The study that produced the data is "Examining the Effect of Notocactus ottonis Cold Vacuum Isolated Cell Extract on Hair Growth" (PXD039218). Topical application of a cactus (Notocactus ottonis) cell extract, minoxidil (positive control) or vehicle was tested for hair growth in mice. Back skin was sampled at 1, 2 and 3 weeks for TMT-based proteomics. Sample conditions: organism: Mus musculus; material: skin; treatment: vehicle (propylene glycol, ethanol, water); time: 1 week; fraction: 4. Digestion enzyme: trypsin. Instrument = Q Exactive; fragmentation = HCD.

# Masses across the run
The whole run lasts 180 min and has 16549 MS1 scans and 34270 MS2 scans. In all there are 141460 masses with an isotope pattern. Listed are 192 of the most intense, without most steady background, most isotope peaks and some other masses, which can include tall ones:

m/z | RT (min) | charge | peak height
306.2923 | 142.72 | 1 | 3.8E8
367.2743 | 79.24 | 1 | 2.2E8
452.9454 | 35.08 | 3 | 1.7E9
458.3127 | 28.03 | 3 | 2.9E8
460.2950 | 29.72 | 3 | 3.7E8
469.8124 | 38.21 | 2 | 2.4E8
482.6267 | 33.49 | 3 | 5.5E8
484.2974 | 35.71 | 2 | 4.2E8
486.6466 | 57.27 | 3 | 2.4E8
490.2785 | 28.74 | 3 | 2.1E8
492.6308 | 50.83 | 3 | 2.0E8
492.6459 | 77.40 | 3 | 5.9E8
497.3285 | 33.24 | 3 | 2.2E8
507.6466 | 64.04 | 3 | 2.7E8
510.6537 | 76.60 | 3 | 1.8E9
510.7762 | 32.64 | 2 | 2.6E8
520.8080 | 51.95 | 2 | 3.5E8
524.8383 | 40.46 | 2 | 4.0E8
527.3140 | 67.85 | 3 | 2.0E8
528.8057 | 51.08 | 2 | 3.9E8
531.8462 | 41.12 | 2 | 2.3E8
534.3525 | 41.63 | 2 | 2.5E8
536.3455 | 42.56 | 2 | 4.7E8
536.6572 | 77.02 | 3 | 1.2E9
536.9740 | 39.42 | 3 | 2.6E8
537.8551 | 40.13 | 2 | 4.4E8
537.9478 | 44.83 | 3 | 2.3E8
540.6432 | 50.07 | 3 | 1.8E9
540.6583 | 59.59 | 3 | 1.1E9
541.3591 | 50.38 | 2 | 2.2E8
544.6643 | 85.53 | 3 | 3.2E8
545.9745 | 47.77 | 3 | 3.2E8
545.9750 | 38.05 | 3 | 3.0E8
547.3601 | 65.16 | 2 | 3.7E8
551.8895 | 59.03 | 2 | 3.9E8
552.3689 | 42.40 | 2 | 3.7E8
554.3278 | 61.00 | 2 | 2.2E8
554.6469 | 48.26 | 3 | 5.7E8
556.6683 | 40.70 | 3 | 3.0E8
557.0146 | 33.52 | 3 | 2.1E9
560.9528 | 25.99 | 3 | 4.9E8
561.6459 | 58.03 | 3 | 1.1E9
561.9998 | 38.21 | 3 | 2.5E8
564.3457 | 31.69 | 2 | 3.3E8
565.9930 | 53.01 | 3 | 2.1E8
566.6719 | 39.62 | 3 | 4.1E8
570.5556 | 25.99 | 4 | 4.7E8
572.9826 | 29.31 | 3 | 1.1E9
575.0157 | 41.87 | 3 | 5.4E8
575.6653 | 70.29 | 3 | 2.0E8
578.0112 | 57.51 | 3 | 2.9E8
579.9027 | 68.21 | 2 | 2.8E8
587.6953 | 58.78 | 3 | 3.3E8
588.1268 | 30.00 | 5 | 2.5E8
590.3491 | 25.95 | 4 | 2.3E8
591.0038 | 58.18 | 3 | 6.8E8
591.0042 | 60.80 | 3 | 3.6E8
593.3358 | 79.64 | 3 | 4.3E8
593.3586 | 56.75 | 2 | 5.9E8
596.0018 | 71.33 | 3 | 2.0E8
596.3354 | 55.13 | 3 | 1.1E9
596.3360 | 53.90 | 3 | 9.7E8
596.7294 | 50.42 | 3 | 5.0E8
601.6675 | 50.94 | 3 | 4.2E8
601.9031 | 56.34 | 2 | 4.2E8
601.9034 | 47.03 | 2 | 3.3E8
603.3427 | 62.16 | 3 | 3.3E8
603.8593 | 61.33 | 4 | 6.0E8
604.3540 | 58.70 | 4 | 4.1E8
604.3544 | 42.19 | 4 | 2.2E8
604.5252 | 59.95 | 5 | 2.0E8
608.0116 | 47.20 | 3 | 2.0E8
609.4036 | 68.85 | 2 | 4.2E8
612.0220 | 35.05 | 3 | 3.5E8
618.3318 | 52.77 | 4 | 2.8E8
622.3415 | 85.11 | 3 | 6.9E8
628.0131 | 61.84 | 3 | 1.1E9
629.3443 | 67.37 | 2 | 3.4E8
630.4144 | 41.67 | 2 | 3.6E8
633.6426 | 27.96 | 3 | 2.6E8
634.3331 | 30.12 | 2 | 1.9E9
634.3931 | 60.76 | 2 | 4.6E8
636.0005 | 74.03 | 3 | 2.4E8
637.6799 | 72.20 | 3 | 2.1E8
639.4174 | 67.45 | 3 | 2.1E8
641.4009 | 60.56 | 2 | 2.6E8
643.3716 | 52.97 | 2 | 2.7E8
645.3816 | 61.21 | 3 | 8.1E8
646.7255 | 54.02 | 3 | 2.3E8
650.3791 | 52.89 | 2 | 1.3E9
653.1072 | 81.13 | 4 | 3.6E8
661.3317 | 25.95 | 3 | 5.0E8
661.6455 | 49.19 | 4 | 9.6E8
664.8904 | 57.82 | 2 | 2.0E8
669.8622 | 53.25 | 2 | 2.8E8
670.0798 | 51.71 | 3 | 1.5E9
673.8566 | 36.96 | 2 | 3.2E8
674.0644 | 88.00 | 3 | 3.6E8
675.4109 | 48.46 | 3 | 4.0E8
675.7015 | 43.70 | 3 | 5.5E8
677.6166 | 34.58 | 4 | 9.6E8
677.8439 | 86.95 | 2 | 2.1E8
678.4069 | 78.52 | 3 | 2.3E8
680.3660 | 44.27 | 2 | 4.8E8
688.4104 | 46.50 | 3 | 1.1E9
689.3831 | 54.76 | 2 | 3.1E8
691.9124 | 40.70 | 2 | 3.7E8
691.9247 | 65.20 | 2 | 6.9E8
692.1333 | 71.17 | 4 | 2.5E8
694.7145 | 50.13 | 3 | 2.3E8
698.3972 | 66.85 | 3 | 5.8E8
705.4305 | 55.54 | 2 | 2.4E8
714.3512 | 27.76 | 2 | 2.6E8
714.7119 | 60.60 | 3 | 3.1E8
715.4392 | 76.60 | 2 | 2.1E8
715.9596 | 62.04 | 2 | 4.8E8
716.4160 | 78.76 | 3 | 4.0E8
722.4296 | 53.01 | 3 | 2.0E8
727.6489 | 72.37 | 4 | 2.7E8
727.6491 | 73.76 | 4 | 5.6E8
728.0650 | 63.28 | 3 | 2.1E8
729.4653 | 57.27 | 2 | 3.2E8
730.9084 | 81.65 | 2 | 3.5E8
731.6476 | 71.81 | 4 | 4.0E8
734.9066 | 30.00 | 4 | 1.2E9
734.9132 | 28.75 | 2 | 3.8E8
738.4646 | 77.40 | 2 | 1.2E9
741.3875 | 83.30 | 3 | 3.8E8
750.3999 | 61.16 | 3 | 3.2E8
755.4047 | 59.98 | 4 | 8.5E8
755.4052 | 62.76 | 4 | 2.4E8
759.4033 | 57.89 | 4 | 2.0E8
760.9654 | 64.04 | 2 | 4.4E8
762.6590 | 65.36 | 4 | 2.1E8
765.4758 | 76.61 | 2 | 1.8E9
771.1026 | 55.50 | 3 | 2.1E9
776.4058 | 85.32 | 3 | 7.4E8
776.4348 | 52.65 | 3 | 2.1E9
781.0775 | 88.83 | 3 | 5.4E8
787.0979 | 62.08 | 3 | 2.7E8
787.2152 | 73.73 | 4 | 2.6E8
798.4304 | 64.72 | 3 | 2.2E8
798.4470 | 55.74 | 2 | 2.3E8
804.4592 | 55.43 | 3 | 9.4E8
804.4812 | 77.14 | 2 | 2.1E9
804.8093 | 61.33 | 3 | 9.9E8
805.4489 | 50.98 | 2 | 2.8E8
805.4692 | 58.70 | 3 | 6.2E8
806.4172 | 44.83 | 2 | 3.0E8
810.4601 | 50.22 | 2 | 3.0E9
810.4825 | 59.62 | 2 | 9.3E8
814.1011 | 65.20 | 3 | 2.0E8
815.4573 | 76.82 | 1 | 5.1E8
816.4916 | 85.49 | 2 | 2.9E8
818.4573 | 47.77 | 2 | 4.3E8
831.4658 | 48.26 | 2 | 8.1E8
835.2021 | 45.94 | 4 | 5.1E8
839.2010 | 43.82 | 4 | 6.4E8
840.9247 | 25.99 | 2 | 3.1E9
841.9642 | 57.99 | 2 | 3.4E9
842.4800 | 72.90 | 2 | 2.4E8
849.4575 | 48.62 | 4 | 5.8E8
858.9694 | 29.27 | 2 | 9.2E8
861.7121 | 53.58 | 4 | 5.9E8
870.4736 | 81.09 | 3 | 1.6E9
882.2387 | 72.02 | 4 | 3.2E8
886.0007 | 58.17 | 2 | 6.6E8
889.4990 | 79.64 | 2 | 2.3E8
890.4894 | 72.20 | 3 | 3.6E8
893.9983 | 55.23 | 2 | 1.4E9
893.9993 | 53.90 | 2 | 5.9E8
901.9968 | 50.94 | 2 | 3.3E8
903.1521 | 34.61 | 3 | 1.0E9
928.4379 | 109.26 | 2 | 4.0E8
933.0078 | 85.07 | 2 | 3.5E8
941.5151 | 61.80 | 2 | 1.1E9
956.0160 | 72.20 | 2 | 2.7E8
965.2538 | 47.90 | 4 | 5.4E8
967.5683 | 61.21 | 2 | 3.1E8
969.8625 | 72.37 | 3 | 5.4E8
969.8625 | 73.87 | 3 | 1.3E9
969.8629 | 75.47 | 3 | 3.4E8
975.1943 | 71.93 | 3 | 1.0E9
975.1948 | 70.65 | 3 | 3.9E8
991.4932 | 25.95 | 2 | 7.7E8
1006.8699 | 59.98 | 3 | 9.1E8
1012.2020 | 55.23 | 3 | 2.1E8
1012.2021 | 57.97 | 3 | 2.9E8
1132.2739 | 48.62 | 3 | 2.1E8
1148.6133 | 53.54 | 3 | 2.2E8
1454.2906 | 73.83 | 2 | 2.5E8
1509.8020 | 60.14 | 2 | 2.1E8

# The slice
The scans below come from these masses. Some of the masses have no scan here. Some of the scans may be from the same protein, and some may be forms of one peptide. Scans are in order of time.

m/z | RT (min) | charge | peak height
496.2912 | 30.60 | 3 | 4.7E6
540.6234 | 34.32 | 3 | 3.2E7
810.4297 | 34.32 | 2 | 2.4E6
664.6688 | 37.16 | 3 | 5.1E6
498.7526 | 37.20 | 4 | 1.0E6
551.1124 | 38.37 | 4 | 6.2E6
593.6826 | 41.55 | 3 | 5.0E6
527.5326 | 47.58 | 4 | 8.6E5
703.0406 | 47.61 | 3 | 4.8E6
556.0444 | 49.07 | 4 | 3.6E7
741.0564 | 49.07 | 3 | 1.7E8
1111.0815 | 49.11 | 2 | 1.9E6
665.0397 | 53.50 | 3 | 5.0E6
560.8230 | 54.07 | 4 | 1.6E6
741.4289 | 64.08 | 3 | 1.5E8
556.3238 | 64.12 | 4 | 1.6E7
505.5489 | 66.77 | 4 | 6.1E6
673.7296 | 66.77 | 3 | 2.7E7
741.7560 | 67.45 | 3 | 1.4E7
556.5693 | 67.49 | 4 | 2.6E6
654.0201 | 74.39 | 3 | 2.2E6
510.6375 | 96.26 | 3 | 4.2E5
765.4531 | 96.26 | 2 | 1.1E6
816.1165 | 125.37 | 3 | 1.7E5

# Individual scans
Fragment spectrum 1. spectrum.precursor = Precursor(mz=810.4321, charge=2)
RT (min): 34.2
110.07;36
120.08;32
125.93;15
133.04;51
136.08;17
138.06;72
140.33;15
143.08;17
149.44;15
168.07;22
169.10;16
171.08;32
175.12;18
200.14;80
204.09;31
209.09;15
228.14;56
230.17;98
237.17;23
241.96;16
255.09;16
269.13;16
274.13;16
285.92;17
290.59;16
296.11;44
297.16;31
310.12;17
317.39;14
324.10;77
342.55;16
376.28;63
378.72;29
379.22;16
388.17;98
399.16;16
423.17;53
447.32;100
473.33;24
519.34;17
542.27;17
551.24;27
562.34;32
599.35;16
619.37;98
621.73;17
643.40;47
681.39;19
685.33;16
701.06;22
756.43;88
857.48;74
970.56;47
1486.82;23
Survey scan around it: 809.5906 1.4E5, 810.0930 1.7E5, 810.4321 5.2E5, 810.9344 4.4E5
Candidate: NIC[+57.0215]YVITHGDAK[+229.1629] [secure, 99%]
Interpreted peaks:
447.32,y2
230.17,tag ion
388.17,b3
619.37,y4
756.43,y5
200.14,a2
324.10,int. C[+57.0215]Y
857.48,y6
376.28,y1
228.14,b2
423.17,int. C[+57.0215]YV
133.04,imm. C(cam)
970.56,y7
296.11,int. C[+57.0215]Y-CO
110.07,imm. H
562.34,y3
551.24,b4
136.08,imm. Y
310.12,int. HGD
274.13,int. IC[+57.0215]

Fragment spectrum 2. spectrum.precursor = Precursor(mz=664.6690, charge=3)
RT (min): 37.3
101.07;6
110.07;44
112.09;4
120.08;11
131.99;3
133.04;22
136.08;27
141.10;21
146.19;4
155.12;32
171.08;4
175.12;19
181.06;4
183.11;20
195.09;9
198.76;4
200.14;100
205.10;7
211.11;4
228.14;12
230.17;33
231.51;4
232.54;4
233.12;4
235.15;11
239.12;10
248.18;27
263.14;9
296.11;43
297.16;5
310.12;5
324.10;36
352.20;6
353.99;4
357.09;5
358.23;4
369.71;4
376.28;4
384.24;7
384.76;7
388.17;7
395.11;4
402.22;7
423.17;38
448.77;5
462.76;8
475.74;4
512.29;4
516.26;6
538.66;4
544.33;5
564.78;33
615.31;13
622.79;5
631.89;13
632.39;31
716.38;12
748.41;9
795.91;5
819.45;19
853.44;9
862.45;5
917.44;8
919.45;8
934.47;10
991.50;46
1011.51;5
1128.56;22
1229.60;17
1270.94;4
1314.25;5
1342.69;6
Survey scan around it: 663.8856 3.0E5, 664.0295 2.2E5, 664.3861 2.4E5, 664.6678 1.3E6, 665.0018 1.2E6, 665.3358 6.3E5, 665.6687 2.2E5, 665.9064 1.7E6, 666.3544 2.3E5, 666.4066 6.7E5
Against scan 1, the neutral mass is about 372.14 Da heavier. Shared peaks include that scan's b2 and b3. Shifted by that mass: scan 1's y1 to 748.41 (y4 here), y2 to 819.45 (y5 here), y3 to 934.47 (y6 here), y4 to 991.50 (y7 here), y5 to 1128.56 (y8 here).
Candidate: NIC[+57.0215]YVITHGDAK[+229.1629]DQE [secure, 99%]
Interpreted peaks:
200.14,a2
991.50,y7
110.07,imm. H
423.17,int. C[+57.0215]YV
564.78,y8²⁺
230.17,tag ion
136.08,imm. Y
1128.56,y8
133.04,imm. C(cam)
819.45,y5
1229.60,y9
615.31,y9²⁺
228.14,b2
934.47,y6
748.41,y4
917.44,y6-NH3
388.17,b3
101.07,imm. Q
352.20,int. ITH
1342.69,y10
310.12,int. HGD
544.33,int. DAK[+229.1629]
622.79,b11²⁺
211.11,b2-NH3

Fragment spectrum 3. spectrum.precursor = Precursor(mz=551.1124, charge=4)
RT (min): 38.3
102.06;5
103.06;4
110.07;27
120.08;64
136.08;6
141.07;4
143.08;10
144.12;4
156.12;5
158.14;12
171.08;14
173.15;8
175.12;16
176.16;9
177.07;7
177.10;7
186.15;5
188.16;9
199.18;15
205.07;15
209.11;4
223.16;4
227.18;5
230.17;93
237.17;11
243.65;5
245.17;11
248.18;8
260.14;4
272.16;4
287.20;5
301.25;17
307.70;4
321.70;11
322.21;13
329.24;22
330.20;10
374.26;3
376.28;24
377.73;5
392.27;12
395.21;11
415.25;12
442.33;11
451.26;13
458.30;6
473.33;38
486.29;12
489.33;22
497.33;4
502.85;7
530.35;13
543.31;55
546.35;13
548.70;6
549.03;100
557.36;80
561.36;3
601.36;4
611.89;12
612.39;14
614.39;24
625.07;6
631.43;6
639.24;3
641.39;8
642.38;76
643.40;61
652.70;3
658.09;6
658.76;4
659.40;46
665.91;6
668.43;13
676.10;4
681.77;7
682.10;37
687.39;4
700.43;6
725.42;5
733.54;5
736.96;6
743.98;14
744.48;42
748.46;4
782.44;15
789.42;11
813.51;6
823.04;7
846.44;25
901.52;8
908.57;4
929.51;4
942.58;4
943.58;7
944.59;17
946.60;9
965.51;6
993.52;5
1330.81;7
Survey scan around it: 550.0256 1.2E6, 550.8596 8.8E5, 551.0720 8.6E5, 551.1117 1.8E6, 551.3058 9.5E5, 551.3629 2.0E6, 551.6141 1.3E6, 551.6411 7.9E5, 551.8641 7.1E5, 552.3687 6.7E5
Candidate: [+229.1629]-VLDPEGK[+229.1629]GTIK[+229.1629]K[+229.1629] [probable, 95%]
Interpreted peaks:
549.03,y9³⁺
230.17,tag ion
557.36,b3
376.28,y1
329.24,b1
301.25,a1
442.33,b2
502.85,y5²⁺
823.04,y9²⁺
625.07,y11³⁺
733.54,y2
102.06,imm. E

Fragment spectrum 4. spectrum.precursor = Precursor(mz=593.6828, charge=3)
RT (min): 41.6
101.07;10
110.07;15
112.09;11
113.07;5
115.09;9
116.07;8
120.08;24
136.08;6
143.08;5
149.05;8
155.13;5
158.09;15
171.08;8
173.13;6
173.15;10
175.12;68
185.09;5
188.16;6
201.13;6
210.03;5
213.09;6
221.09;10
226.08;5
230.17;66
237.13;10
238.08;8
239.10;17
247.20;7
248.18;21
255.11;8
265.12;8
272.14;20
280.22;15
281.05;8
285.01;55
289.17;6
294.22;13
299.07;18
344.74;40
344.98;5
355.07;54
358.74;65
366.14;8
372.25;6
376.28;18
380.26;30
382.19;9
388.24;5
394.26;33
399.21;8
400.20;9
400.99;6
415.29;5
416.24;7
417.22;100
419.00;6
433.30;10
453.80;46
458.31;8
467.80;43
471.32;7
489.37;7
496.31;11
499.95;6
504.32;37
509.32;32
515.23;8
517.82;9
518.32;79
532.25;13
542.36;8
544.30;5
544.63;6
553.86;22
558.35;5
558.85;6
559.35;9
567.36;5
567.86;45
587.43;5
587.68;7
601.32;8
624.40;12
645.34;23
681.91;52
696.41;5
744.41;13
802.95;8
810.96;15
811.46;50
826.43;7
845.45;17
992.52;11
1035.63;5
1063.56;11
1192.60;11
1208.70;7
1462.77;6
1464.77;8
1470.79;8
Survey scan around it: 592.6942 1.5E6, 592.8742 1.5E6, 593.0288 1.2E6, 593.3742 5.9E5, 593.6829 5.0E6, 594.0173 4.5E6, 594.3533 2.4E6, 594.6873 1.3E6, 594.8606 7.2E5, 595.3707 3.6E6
Candidate: [+229.1629]-K[+229.1629]EAFTVIDQNR [secure, 99%]
Interpreted peaks:
417.22,y3
518.32,b5²⁺
175.12,y1
230.17,tag ion
358.74,b2²⁺
681.91,b8²⁺
567.86,b6²⁺
467.80,b4²⁺
394.26,b3²⁺
509.32,b5-H2O²⁺
120.08,imm. F
645.34,y5
272.14,y2-NH3
845.45,y7
158.09,y1-NH3
532.25,y4
294.22,b1²⁺
744.41,y6
624.40,b7²⁺
992.52,y8
112.09,imm. R-NH3
1192.60,y10
1063.56,y9
101.07,imm. Q
400.20,y3-NH3
559.35,b6-H2O²⁺ M+1
515.23,y4-NH3
399.21,y3-H2O
587.68,prec-H2O³⁺
201.13,int. TV
558.85,b6-H2O²⁺
173.13,int. TV-CO
289.17,y2
587.43,b1
1035.63,b5

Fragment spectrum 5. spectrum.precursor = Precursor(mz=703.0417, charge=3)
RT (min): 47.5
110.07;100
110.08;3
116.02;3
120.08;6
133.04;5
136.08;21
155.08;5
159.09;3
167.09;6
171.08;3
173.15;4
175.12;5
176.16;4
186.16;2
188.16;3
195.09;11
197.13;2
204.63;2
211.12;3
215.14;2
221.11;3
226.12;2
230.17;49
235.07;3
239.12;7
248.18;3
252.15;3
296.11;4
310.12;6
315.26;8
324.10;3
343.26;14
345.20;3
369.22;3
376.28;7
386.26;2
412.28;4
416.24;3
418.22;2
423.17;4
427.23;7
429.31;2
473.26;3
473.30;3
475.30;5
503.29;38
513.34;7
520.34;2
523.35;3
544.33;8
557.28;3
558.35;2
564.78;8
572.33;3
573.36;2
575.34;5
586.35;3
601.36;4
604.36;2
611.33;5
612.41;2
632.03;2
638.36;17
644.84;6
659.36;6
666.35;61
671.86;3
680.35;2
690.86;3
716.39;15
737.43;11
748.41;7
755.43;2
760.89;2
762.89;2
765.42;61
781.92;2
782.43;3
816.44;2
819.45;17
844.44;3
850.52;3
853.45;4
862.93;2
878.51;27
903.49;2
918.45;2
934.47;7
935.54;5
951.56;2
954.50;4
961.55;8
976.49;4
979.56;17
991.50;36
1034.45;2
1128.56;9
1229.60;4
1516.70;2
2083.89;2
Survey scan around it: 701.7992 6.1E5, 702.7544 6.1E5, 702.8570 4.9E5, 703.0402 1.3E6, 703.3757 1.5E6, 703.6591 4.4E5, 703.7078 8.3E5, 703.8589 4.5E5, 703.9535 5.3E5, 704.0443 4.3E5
Against scan 2, the neutral mass is about 115.12 Da heavier. Recurring here: that scan's y4, y5, y6, y7, y8, y8²⁺ and y9. Shifted by that mass, divided by the ion's charge: that scan's b2 to 343.26 (b1 here), b3 to 503.29 (b2 here), b11²⁺ to 680.35 (b10²⁺ here).
Candidate: [+229.1629]-IC[+57.0215]YVITHGDAK[+229.1629]DQE [secure, 99%]
Interpreted peaks:
110.07,imm. H
666.35,b3
765.42,b4
230.17,tag ion
503.29,b2
991.50,y7
878.51,b5
136.08,imm. Y
979.56,b6
638.36,a3
819.45,y5
343.26,b1
737.43,a4
195.09,int. HG
1128.56,y8
544.33,int. DAK[+229.1629]
961.55,b6-H2O
315.26,a1
564.78,y8²⁺
239.12,int. TH
748.41,y4
934.47,y6
659.36,int. DAK[+229.1629]D
310.12,int. HGD
167.09,int. HG-CO
644.84,b9²⁺
133.04,imm. C(cam)
475.30,a2
423.17,int. C[+57.0215]YV
601.36,int. K[+229.1629]DQ
296.11,int. C[+57.0215]Y-CO
1229.60,y9
211.12,int. TH-CO
324.10,int. C[+57.0215]Y
850.52,a5
221.11,int. TH-H2O
473.30,int. K[+229.1629]D
429.31,int. AK[+229.1629]
680.35,b10²⁺
215.14,int. IT
197.13,int. IT-H2O
951.56,a6

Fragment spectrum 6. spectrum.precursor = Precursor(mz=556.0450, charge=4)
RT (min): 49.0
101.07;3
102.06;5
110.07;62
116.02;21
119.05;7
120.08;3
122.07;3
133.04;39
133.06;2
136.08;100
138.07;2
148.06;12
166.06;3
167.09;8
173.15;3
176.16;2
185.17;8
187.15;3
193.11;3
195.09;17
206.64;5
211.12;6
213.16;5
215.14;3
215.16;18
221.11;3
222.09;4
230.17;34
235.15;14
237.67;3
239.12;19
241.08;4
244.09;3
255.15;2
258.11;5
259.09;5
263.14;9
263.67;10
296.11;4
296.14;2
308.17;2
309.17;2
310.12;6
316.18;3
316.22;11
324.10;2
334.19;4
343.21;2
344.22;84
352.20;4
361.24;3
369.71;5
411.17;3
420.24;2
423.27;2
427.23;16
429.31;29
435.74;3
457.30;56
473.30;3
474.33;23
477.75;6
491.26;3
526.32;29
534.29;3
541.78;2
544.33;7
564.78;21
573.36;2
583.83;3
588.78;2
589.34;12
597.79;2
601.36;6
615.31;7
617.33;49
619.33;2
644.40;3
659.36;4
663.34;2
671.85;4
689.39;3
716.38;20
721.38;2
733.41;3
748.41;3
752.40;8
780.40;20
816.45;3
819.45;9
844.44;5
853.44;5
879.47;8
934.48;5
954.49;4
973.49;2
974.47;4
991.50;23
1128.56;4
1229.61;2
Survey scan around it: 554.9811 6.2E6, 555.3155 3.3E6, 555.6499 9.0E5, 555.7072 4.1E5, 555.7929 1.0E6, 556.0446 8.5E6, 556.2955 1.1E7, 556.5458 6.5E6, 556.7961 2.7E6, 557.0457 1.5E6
Relative to scan 2, the neutral mass is about 229.17 Da heavier. The peaks in common include scan 2's y4, y5, y6, y7, y8, y8²⁺, y9 and y9²⁺. Shifted by that mass: scan 2's b2 to 457.30, b3 to 617.33.
Candidate: [+229.1629]-NIC[+57.0215]YVITHGDAK[+229.1629]DQE [secure, 99%]
Interpreted peaks:
136.08,imm. Y
344.22,b1
110.07,imm. H
457.30,b2
617.33,b3
133.04,imm. C(cam)
230.17,tag ion
429.31,a2
991.50,y7
564.78,y8²⁺
780.40,b4
239.12,int. TH
195.09,int. HG
235.15,int. YV-CO
589.34,a3
148.06,y1
316.22,a1
819.45,y5
263.14,int. YV
879.47,b5
752.40,a4
167.09,int. HG-CO
185.17,int. VI-CO
544.33,int. DAK[+229.1629]
615.31,y9²⁺
211.12,int. TH-CO
601.36,int. K[+229.1629]DQ
310.12,int. HGD
258.11,y2-H2O
259.09,y2-NH3
213.16,int. VI
934.48,y6
102.06,imm. E
671.85,y10²⁺
1128.56,y8
334.19,int. ITH-H2O
974.47,y7-NH3
296.11,int. C[+57.0215]Y-CO
352.20,int. ITH
659.36,int. DAK[+229.1629]D
748.41,y4
215.14,int. IT
221.11,int. TH-H2O
473.30,int. K[+229.1629]D
411.17,int. THGD
187.15,int. IT-CO
101.07,imm. Q
244.09,int. DQ
296.14,int. THG
721.38,y11²⁺
324.10,int. C[+57.0215]Y
973.49,y7-H2O
1229.61,y9
663.34,y10-NH3²⁺

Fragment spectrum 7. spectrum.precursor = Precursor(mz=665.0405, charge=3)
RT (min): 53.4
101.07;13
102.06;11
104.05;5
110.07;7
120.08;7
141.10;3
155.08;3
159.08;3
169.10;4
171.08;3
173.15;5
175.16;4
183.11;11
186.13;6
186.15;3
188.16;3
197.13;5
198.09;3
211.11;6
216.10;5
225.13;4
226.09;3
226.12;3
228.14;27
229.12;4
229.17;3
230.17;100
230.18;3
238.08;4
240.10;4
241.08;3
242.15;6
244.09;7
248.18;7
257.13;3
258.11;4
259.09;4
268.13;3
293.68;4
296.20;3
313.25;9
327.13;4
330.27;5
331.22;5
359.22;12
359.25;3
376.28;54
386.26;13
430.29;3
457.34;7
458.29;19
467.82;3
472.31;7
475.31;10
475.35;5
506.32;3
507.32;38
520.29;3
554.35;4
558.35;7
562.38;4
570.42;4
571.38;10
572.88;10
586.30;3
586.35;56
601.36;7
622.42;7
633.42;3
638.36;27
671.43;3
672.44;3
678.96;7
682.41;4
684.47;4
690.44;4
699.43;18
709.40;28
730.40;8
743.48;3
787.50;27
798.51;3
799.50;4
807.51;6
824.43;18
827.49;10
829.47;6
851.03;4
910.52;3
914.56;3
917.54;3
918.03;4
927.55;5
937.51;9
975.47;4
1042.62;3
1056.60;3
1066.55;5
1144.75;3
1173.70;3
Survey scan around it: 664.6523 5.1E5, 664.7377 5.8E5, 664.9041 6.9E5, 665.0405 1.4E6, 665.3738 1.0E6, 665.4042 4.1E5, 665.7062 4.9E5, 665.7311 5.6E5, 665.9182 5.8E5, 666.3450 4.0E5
Candidate: LNVK[+229.1629]NEELDAMMK[+229.1629] [secure, 99%]
Interpreted peaks:
230.17,tag ion
376.28,y1
507.32,y2
709.40,y4
638.36,y3
228.14,b2
824.43,y5
102.06,imm. E
571.38,int. NVK[+229.1629]
937.51,y6
730.40,int. K[+229.1629]NEE
601.36,int. K[+229.1629]NE
211.11,b2-NH3
927.55,b6
1066.55,y7
104.05,imm. M
684.47,b4
798.51,b5
1056.60,b7
359.25,y1-NH3
910.52,b6-NH3
520.29,b7-NH3²⁺

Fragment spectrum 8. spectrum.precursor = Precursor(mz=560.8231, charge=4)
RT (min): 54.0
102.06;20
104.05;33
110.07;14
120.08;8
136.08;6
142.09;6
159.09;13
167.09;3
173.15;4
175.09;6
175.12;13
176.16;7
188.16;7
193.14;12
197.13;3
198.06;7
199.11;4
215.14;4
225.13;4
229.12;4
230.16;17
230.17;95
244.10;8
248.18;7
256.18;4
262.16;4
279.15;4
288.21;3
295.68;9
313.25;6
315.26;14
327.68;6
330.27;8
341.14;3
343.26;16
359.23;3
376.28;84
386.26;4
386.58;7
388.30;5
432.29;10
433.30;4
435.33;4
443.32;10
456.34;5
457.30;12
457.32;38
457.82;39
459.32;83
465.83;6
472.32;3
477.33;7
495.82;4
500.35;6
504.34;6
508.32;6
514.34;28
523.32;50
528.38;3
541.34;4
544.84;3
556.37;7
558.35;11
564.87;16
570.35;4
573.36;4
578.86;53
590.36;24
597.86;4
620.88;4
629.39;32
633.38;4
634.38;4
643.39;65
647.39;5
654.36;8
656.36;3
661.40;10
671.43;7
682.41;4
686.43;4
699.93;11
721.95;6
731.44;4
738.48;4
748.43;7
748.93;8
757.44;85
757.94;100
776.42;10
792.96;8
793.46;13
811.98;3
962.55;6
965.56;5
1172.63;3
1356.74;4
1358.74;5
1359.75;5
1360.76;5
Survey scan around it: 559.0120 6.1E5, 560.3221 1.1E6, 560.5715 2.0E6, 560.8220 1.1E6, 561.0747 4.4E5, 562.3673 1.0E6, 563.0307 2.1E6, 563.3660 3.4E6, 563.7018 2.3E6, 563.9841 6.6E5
Candidate: [+229.1629]-LNVK[+229.1629]NEELDAMM[+15.9949]K[+229.1629] at M+2 [secure, 99%]
Interpreted peaks:
757.94,b9²⁺ M+1
230.17,tag ion
757.44,b9²⁺
376.28,y1
459.32,y2-CH4SO
643.39,b7²⁺
578.86,b6²⁺
523.32,y2
457.82,b4²⁺ M+1
457.32,b4²⁺
104.05,imm. M
514.34,b5²⁺
590.36,y3-CH4SO
102.06,imm. E
230.16,y2-CH4SO²⁺
343.26,b1
315.26,a1
793.46,b10²⁺ M+1
457.30,b2
699.93,b8²⁺
776.42,y5-CH4SO
661.40,y4-CH4SO
295.68,y3-CH4SO²⁺
748.93,b9-NH3²⁺
792.96,b10²⁺
654.36,y3
556.37,b3
748.43,b9-H2O²⁺
327.68,y3²⁺
570.35,b6-NH3²⁺
634.38,b7-H2O²⁺
262.16,y2²⁺
528.38,a3

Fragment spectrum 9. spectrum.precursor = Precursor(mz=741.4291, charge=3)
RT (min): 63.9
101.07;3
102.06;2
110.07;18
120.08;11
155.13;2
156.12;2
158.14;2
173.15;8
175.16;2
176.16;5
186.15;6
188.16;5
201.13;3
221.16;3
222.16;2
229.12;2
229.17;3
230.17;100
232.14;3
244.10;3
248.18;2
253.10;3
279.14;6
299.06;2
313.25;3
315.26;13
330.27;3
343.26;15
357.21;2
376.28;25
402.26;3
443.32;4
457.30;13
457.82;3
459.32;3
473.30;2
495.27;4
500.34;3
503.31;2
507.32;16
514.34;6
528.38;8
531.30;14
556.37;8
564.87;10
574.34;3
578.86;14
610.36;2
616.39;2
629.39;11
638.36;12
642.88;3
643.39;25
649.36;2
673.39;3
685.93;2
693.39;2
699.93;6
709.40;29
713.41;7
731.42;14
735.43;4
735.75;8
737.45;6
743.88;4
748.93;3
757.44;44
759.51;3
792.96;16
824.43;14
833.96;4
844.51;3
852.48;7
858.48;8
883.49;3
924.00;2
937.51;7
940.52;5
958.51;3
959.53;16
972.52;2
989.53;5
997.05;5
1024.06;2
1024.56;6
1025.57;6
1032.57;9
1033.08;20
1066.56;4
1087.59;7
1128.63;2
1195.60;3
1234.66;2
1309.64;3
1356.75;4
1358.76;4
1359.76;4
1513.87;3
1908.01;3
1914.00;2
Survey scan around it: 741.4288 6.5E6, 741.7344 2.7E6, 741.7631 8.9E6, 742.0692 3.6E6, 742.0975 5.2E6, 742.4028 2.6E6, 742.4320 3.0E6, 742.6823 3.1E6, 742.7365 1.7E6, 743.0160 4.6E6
Against scan 7, the neutral mass is about 229.17 Da heavier. Shared peaks include scan 7's y1, y2, y3, y4, y5, y6 and y7. Shifted by that mass: scan 7's b2 to 457.30.
Candidate: [+229.1629]-LNVK[+229.1629]NEELDAMMK[+229.1629] [secure, 99%]
Interpreted peaks:
230.17,tag ion
757.44,b9²⁺
709.40,y4
376.28,y1
643.39,b7²⁺
507.32,y2
792.96,b10²⁺
343.26,b1
578.86,b6²⁺
824.43,y5
315.26,a1
457.30,b2
638.36,y3
735.75,prec-NH3³⁺
858.48,b11²⁺
528.38,a3
556.37,b3
937.51,y6
514.34,b5²⁺
699.93,b8²⁺
940.52,y12²⁺
735.43,prec-H2O³⁺
1066.56,y7
833.96,y10²⁺
1309.64,y9
1195.60,y8
1513.87,b9
244.10,int. NE
201.13,int. LD-CO
748.93,b9-NH3²⁺
883.49,y11²⁺
924.00,b12²⁺
102.06,imm. E
229.12,int. LD

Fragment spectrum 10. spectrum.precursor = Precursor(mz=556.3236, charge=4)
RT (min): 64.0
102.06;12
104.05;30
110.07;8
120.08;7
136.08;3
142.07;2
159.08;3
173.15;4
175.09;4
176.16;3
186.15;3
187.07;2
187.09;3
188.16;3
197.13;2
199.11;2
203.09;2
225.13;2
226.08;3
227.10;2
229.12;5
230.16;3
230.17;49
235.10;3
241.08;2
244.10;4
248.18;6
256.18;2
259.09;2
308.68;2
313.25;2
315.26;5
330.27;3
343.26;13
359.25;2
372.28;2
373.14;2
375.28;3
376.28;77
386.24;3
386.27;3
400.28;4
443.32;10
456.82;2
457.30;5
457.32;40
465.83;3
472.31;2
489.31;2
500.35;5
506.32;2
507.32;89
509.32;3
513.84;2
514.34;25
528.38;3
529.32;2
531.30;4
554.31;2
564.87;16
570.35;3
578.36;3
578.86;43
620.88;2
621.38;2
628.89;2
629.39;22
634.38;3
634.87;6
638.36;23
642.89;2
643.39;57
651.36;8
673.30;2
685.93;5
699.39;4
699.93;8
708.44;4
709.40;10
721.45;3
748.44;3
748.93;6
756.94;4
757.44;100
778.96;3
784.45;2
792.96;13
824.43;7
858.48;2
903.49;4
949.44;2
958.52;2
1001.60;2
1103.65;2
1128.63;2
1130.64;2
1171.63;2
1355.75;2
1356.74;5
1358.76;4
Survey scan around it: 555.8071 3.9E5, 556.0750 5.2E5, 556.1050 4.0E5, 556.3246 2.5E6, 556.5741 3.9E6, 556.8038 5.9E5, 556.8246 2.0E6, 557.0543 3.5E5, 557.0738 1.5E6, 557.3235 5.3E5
Same neutral mass as scan 9, in a different charge state and at about the same time. Shared peaks include that scan's b9²⁺, b10²⁺, b11²⁺, y1, y2, y3, y4 and y5.
Candidate: [+229.1629]-LNVK[+229.1629]NEELDAMMK[+229.1629] [secure, 99%]
Interpreted peaks:
757.44,b9²⁺
507.32,y2
376.28,y1
643.39,b7²⁺
230.17,tag ion
578.86,b6²⁺
457.32,b4²⁺
104.05,imm. M
514.34,b5²⁺
638.36,y3
792.96,b10²⁺
343.26,b1
102.06,imm. E
709.40,y4
699.93,b8²⁺
824.43,y5
634.87,b7-NH3²⁺
748.93,b9-NH3²⁺
315.26,a1
229.12,int. LD
244.10,int. NE
175.09,int. AM-CO
634.38,b7-H2O²⁺
159.08,int. DA-CO
570.35,b6-NH3²⁺
528.38,a3
748.44,b9-H2O²⁺
226.08,int. NE-H2O
259.09,int. EE
472.31,int. K[+229.1629]N
187.07,int. DA
784.45,b10-NH3²⁺
359.25,y1-NH3
373.14,int. NEE
858.48,b11²⁺
241.08,int. EE-H2O
203.09,int. AM
489.31,y2-H2O

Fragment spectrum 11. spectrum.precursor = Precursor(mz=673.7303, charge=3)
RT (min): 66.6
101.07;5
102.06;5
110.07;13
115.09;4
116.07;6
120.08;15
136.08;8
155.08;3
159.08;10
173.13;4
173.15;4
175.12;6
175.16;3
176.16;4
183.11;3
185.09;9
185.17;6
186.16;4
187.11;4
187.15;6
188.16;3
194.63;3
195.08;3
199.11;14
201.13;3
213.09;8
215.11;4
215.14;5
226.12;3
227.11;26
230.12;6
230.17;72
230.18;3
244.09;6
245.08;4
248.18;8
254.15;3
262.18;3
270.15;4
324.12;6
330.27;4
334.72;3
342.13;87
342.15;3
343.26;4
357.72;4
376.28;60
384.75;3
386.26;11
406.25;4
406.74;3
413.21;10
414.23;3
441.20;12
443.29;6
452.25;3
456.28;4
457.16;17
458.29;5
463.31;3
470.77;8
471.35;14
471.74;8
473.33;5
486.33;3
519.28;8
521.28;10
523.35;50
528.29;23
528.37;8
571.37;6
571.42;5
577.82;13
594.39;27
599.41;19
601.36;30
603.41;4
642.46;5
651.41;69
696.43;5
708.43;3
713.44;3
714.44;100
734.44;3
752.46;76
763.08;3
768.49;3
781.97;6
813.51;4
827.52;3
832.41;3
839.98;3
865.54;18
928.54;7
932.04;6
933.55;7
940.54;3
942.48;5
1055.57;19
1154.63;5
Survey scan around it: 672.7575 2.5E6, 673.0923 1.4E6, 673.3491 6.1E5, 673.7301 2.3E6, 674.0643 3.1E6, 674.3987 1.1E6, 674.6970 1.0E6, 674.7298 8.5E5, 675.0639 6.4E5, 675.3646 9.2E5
Candidate: LK[+229.1629]GADPEDVITGAFK[+229.1629] [secure, 99%]
Interpreted peaks:
714.44,b5
342.13,int. DPE
752.46,y5
230.17,tag ion
651.41,y4
376.28,y1
523.35,y2
601.36,int. K[+229.1629]GAD
594.39,y3
227.11,int. PE
528.29,b8²⁺
1055.57,b8
599.41,b4
865.54,y6
457.16,int. DPED
120.08,imm. F
199.11,int. PE-CO
471.35,b2
577.82,b9²⁺
441.20,int. PEDV
159.08,int. TG
185.09,int. DP-CO
519.28,b8-H2O²⁺
528.37,b3
213.09,int. DP
470.77,b7²⁺
187.15,int. IT-CO
324.12,int. DPE-H2O
230.12,int. TGA
244.09,int. GAD
696.43,b5-H2O
215.14,int. IT
571.42,a4
1154.63,b9
102.06,imm. E
187.11,int. DV-CO
215.11,int. DV
357.72,b5²⁺
406.25,b6²⁺
245.08,int. ED
734.44,y5-H2O
486.33,int. K[+229.1629]GA
940.54,b7
262.18,y2²⁺

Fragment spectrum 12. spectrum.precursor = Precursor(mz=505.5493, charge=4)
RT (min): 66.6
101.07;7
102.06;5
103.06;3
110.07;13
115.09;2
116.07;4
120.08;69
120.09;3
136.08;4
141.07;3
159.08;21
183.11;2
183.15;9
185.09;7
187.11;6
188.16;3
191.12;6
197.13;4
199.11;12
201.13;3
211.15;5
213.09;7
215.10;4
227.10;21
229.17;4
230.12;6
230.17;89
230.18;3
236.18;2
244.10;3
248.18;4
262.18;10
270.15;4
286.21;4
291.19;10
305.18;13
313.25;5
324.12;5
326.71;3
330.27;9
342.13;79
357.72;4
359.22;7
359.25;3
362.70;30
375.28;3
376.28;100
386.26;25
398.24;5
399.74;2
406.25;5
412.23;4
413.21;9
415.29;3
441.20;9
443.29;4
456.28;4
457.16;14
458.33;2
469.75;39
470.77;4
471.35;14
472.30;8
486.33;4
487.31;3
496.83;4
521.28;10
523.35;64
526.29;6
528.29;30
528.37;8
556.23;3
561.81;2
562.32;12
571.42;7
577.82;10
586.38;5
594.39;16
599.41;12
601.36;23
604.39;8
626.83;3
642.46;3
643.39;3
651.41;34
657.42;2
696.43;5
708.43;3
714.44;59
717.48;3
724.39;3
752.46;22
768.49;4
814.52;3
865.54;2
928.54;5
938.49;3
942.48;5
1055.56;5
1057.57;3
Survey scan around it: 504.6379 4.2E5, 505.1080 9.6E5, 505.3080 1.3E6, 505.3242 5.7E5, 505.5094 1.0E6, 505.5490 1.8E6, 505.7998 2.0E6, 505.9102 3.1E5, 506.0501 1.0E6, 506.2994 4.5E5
Same neutral mass as scan 11, in a different charge state and at about the same time. The peaks in common include that scan's b9²⁺, y1, y2, y2²⁺, y3, y4, y5 and y6.
Candidate: LK[+229.1629]GADPEDVITGAFK[+229.1629] [secure, 99%]
Interpreted peaks:
376.28,y1
230.17,tag ion
342.13,int. DPE
120.08,imm. F
523.35,y2
714.44,b5
651.41,y4
528.29,b8²⁺
601.36,int. K[+229.1629]GAD
752.46,y5
159.08,int. TG
227.10,int. PE
594.39,y3
457.16,int. DPED
471.35,b2
199.11,int. PE-CO
599.41,b4
262.18,y2²⁺
577.82,b9²⁺
441.20,int. PEDV
528.37,b3
185.09,int. DP-CO
571.42,a4
213.09,int. DP
230.12,int. TGA
187.11,int. DV-CO
696.43,b5-H2O
1055.56,b8
102.06,imm. E
324.12,int. DPE-H2O
406.25,b6²⁺
470.77,b7²⁺
357.72,b5²⁺
215.10,int. DV
486.33,int. K[+229.1629]GA
415.29,int. K[+229.1629]G
244.10,int. GAD
359.25,y1-NH3
141.07,int. TG-H2O
865.54,y6
236.18,b2²⁺

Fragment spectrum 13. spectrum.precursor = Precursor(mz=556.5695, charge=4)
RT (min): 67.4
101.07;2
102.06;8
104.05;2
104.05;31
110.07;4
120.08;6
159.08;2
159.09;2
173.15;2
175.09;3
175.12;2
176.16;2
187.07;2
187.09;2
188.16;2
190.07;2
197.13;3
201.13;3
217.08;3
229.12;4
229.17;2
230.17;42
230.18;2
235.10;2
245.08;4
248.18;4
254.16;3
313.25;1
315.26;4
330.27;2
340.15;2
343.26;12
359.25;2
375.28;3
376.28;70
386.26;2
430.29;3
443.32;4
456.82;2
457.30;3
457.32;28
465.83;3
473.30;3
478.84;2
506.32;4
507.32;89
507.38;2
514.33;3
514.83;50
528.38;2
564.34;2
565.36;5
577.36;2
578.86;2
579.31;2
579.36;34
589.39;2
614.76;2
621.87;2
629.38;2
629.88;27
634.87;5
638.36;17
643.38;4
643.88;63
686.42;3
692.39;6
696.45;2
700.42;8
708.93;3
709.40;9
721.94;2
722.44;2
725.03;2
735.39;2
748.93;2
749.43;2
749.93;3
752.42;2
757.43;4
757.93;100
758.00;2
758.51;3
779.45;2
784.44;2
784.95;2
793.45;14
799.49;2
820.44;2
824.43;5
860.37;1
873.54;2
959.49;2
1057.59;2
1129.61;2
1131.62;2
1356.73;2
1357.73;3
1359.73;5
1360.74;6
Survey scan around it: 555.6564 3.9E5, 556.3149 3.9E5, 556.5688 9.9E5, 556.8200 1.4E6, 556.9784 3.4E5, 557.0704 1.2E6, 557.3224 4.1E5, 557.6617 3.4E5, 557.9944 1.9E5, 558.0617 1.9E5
Relative to scan 9, this peptide measures about 0.98 Da heavier. Recurring here: scan 9's b1, y1, y2, y3, y4 and y5. Shifted by that mass, divided by the ion's charge: that scan's b5²⁺ to 514.83, b6²⁺ to 579.36, b7²⁺ to 643.88, b8²⁺ to 700.42, b9²⁺ to 757.93.
Candidate: [+229.1629]-LNVK[+229.1629]N[+0.9840]EELDAMMK[+229.1629] [secure, 98%]
Interpreted peaks:
757.93,b9²⁺
507.32,y2
376.28,y1
643.88,b7²⁺
514.83,b5²⁺
230.17,tag ion
579.36,b6²⁺
104.05,imm. M
457.32,b4²⁺
638.36,y3
793.45,b10²⁺
343.26,b1
709.40,y4
102.06,imm. E
700.42,b8²⁺
824.43,y5
634.87,b7-H2O²⁺
245.08,int. N[+0.9840]E
229.12,int. LD
506.32,b5-NH3²⁺
315.26,a1
217.08,int. N[+0.9840]E-CO
749.93,b9-NH3²⁺ M+1
473.30,int. K[+229.1629]N[+0.9840]
201.13,int. LD-CO
254.16,y2²⁺
159.08,int. DA-CO
749.43,b9-NH3²⁺
528.38,a3
748.93,b9-H2O²⁺
359.25,y1-NH3
187.07,int. DA
784.44,b10-H2O²⁺

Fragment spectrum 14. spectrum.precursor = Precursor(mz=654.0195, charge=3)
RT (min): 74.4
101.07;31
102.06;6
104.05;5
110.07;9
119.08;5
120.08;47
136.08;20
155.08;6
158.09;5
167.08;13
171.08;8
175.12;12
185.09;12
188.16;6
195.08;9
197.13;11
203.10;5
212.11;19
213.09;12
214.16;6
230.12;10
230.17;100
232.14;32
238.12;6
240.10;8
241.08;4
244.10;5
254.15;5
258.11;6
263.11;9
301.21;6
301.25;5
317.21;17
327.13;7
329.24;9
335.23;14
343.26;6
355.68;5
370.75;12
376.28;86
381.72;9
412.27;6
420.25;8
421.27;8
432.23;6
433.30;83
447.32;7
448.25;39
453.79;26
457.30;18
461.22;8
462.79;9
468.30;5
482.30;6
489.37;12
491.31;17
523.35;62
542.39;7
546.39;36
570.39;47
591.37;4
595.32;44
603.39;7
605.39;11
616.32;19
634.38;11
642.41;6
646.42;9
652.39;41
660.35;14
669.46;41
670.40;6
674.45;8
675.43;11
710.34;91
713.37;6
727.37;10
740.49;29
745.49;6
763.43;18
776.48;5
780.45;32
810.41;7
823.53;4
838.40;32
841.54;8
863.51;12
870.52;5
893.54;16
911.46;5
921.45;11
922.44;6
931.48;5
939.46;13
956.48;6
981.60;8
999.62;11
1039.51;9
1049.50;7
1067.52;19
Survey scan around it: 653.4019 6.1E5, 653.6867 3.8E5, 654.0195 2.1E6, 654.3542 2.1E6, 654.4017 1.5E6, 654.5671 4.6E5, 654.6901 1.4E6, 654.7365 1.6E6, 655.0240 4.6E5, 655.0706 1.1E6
Candidate: [+229.1629]-SMFDQTQIQEFK[+229.1629] [secure, 99%]
Interpreted peaks:
230.17,tag ion
710.34,b4
376.28,y1
523.35,y2
120.08,imm. F
595.32,b3
652.39,y3
448.25,b2
838.40,b5
780.45,y4
101.07,imm. Q
1067.52,b7
763.43,y4-NH3
317.21,b1
893.54,y5
939.46,b6
634.38,y3-H2O
921.45,b6-H2O
1039.51,a7
381.72,y4-H2O²⁺
420.25,a2
1049.50,b7-H2O
810.41,a5
102.06,imm. E
911.46,a6
104.05,imm. M

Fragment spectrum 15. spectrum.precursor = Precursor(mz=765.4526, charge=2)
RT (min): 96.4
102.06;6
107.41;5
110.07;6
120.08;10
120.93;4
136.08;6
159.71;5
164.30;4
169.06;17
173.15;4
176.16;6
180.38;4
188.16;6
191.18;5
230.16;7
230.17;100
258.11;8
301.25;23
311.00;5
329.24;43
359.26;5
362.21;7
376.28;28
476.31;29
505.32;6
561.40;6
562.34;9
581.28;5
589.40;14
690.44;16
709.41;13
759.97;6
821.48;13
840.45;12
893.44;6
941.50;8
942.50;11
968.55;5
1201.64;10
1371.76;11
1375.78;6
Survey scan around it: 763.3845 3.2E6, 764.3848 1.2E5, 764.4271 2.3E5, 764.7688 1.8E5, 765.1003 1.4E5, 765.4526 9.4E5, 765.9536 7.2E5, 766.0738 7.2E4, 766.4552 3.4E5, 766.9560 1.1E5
Candidate: [+229.1629]-VFLTMFGEK[+229.1629] [secure, 99%]
Interpreted peaks:
230.17,tag ion
329.24,b1
476.31,b2
376.28,y1
301.25,a1
690.44,b4
589.40,b3
709.41,y4
821.48,b5
840.45,y5
120.08,imm. F
1201.64,y8
562.34,y3
941.50,y6
561.40,a3
102.06,imm. E
505.32,y2
968.55,b6
359.26,y1-NH3

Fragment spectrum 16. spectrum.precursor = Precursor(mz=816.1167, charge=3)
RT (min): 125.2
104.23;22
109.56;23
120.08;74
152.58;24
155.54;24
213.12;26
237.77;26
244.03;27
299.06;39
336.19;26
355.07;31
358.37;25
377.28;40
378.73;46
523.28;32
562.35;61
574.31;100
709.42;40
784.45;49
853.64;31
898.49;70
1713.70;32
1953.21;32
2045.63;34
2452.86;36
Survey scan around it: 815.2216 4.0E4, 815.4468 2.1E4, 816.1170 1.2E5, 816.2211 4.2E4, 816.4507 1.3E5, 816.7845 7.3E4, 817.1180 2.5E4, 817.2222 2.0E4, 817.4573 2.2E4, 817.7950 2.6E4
Candidate: [+229.1629]-EASGPINFTVFLTMFGEK[+229.1629] [probable, 90%]
Interpreted peaks:
574.31,b4
120.08,imm. F
898.49,b7
562.35,y3
784.45,b6
709.42,y4

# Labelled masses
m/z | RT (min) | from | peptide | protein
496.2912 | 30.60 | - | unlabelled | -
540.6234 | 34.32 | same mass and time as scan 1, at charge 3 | NIC[+57.0215]YVITHGDAK[+229.1629] | Myl11
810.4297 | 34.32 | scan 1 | NIC[+57.0215]YVITHGDAK[+229.1629] | Myl11
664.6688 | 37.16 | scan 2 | NIC[+57.0215]YVITHGDAK[+229.1629]DQE | Myl11
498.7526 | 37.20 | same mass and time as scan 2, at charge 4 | NIC[+57.0215]YVITHGDAK[+229.1629]DQE | Myl11
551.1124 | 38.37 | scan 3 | [+229.1629]-VLDPEGK[+229.1629]GTIK[+229.1629]K[+229.1629] | Myl11
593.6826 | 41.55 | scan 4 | [+229.1629]-K[+229.1629]EAFTVIDQNR | Myl11
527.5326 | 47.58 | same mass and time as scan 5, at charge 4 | [+229.1629]-IC[+57.0215]YVITHGDAK[+229.1629]DQE | Myl11
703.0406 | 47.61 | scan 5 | [+229.1629]-IC[+57.0215]YVITHGDAK[+229.1629]DQE | Myl11
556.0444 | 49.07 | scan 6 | [+229.1629]-NIC[+57.0215]YVITHGDAK[+229.1629]DQE | Myl11
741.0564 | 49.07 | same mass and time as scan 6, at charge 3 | [+229.1629]-NIC[+57.0215]YVITHGDAK[+229.1629]DQE | Myl11
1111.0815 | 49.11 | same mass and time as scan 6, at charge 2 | [+229.1629]-NIC[+57.0215]YVITHGDAK[+229.1629]DQE | Myl11
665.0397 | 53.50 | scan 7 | LNVK[+229.1629]NEELDAMMK[+229.1629] | Myl11
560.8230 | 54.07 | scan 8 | [+229.1629]-LNVK[+229.1629]NEELDAMM[+15.9949]K[+229.1629] at M+2 | Myl11
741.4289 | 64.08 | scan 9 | [+229.1629]-LNVK[+229.1629]NEELDAMMK[+229.1629] | Myl11
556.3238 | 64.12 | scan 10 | [+229.1629]-LNVK[+229.1629]NEELDAMMK[+229.1629] | Myl11
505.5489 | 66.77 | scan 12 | LK[+229.1629]GADPEDVITGAFK[+229.1629] | Myl11
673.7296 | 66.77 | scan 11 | LK[+229.1629]GADPEDVITGAFK[+229.1629] | Myl11
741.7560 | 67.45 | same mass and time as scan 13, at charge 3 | [+229.1629]-LNVK[+229.1629]N[+0.9840]EELDAMMK[+229.1629] | Myl11
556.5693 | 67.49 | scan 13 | [+229.1629]-LNVK[+229.1629]N[+0.9840]EELDAMMK[+229.1629] | Myl11
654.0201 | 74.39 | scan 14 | [+229.1629]-SMFDQTQIQEFK[+229.1629] | Myl11
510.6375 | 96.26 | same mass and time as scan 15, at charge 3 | [+229.1629]-VFLTMFGEK[+229.1629] | Myl11 (or a close relative)
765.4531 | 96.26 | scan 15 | [+229.1629]-VFLTMFGEK[+229.1629] | Myl11 (or a close relative)
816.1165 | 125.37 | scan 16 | [+229.1629]-EASGPINFTVFLTMFGEK[+229.1629] | Myl11

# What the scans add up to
- Scans 1, 2, 3, 4, 5, 6, 7, 8, 9, 10, 11, 12, 13, 14, 15 and 16: 10 peptides of Myosin regulatory light chain 11 (Myl11, P97457, Mus musculus). These scans cover residues 20-41, 60-117 and 155-169 of its 169 residues. 1 of the peptides could also come from a close relative.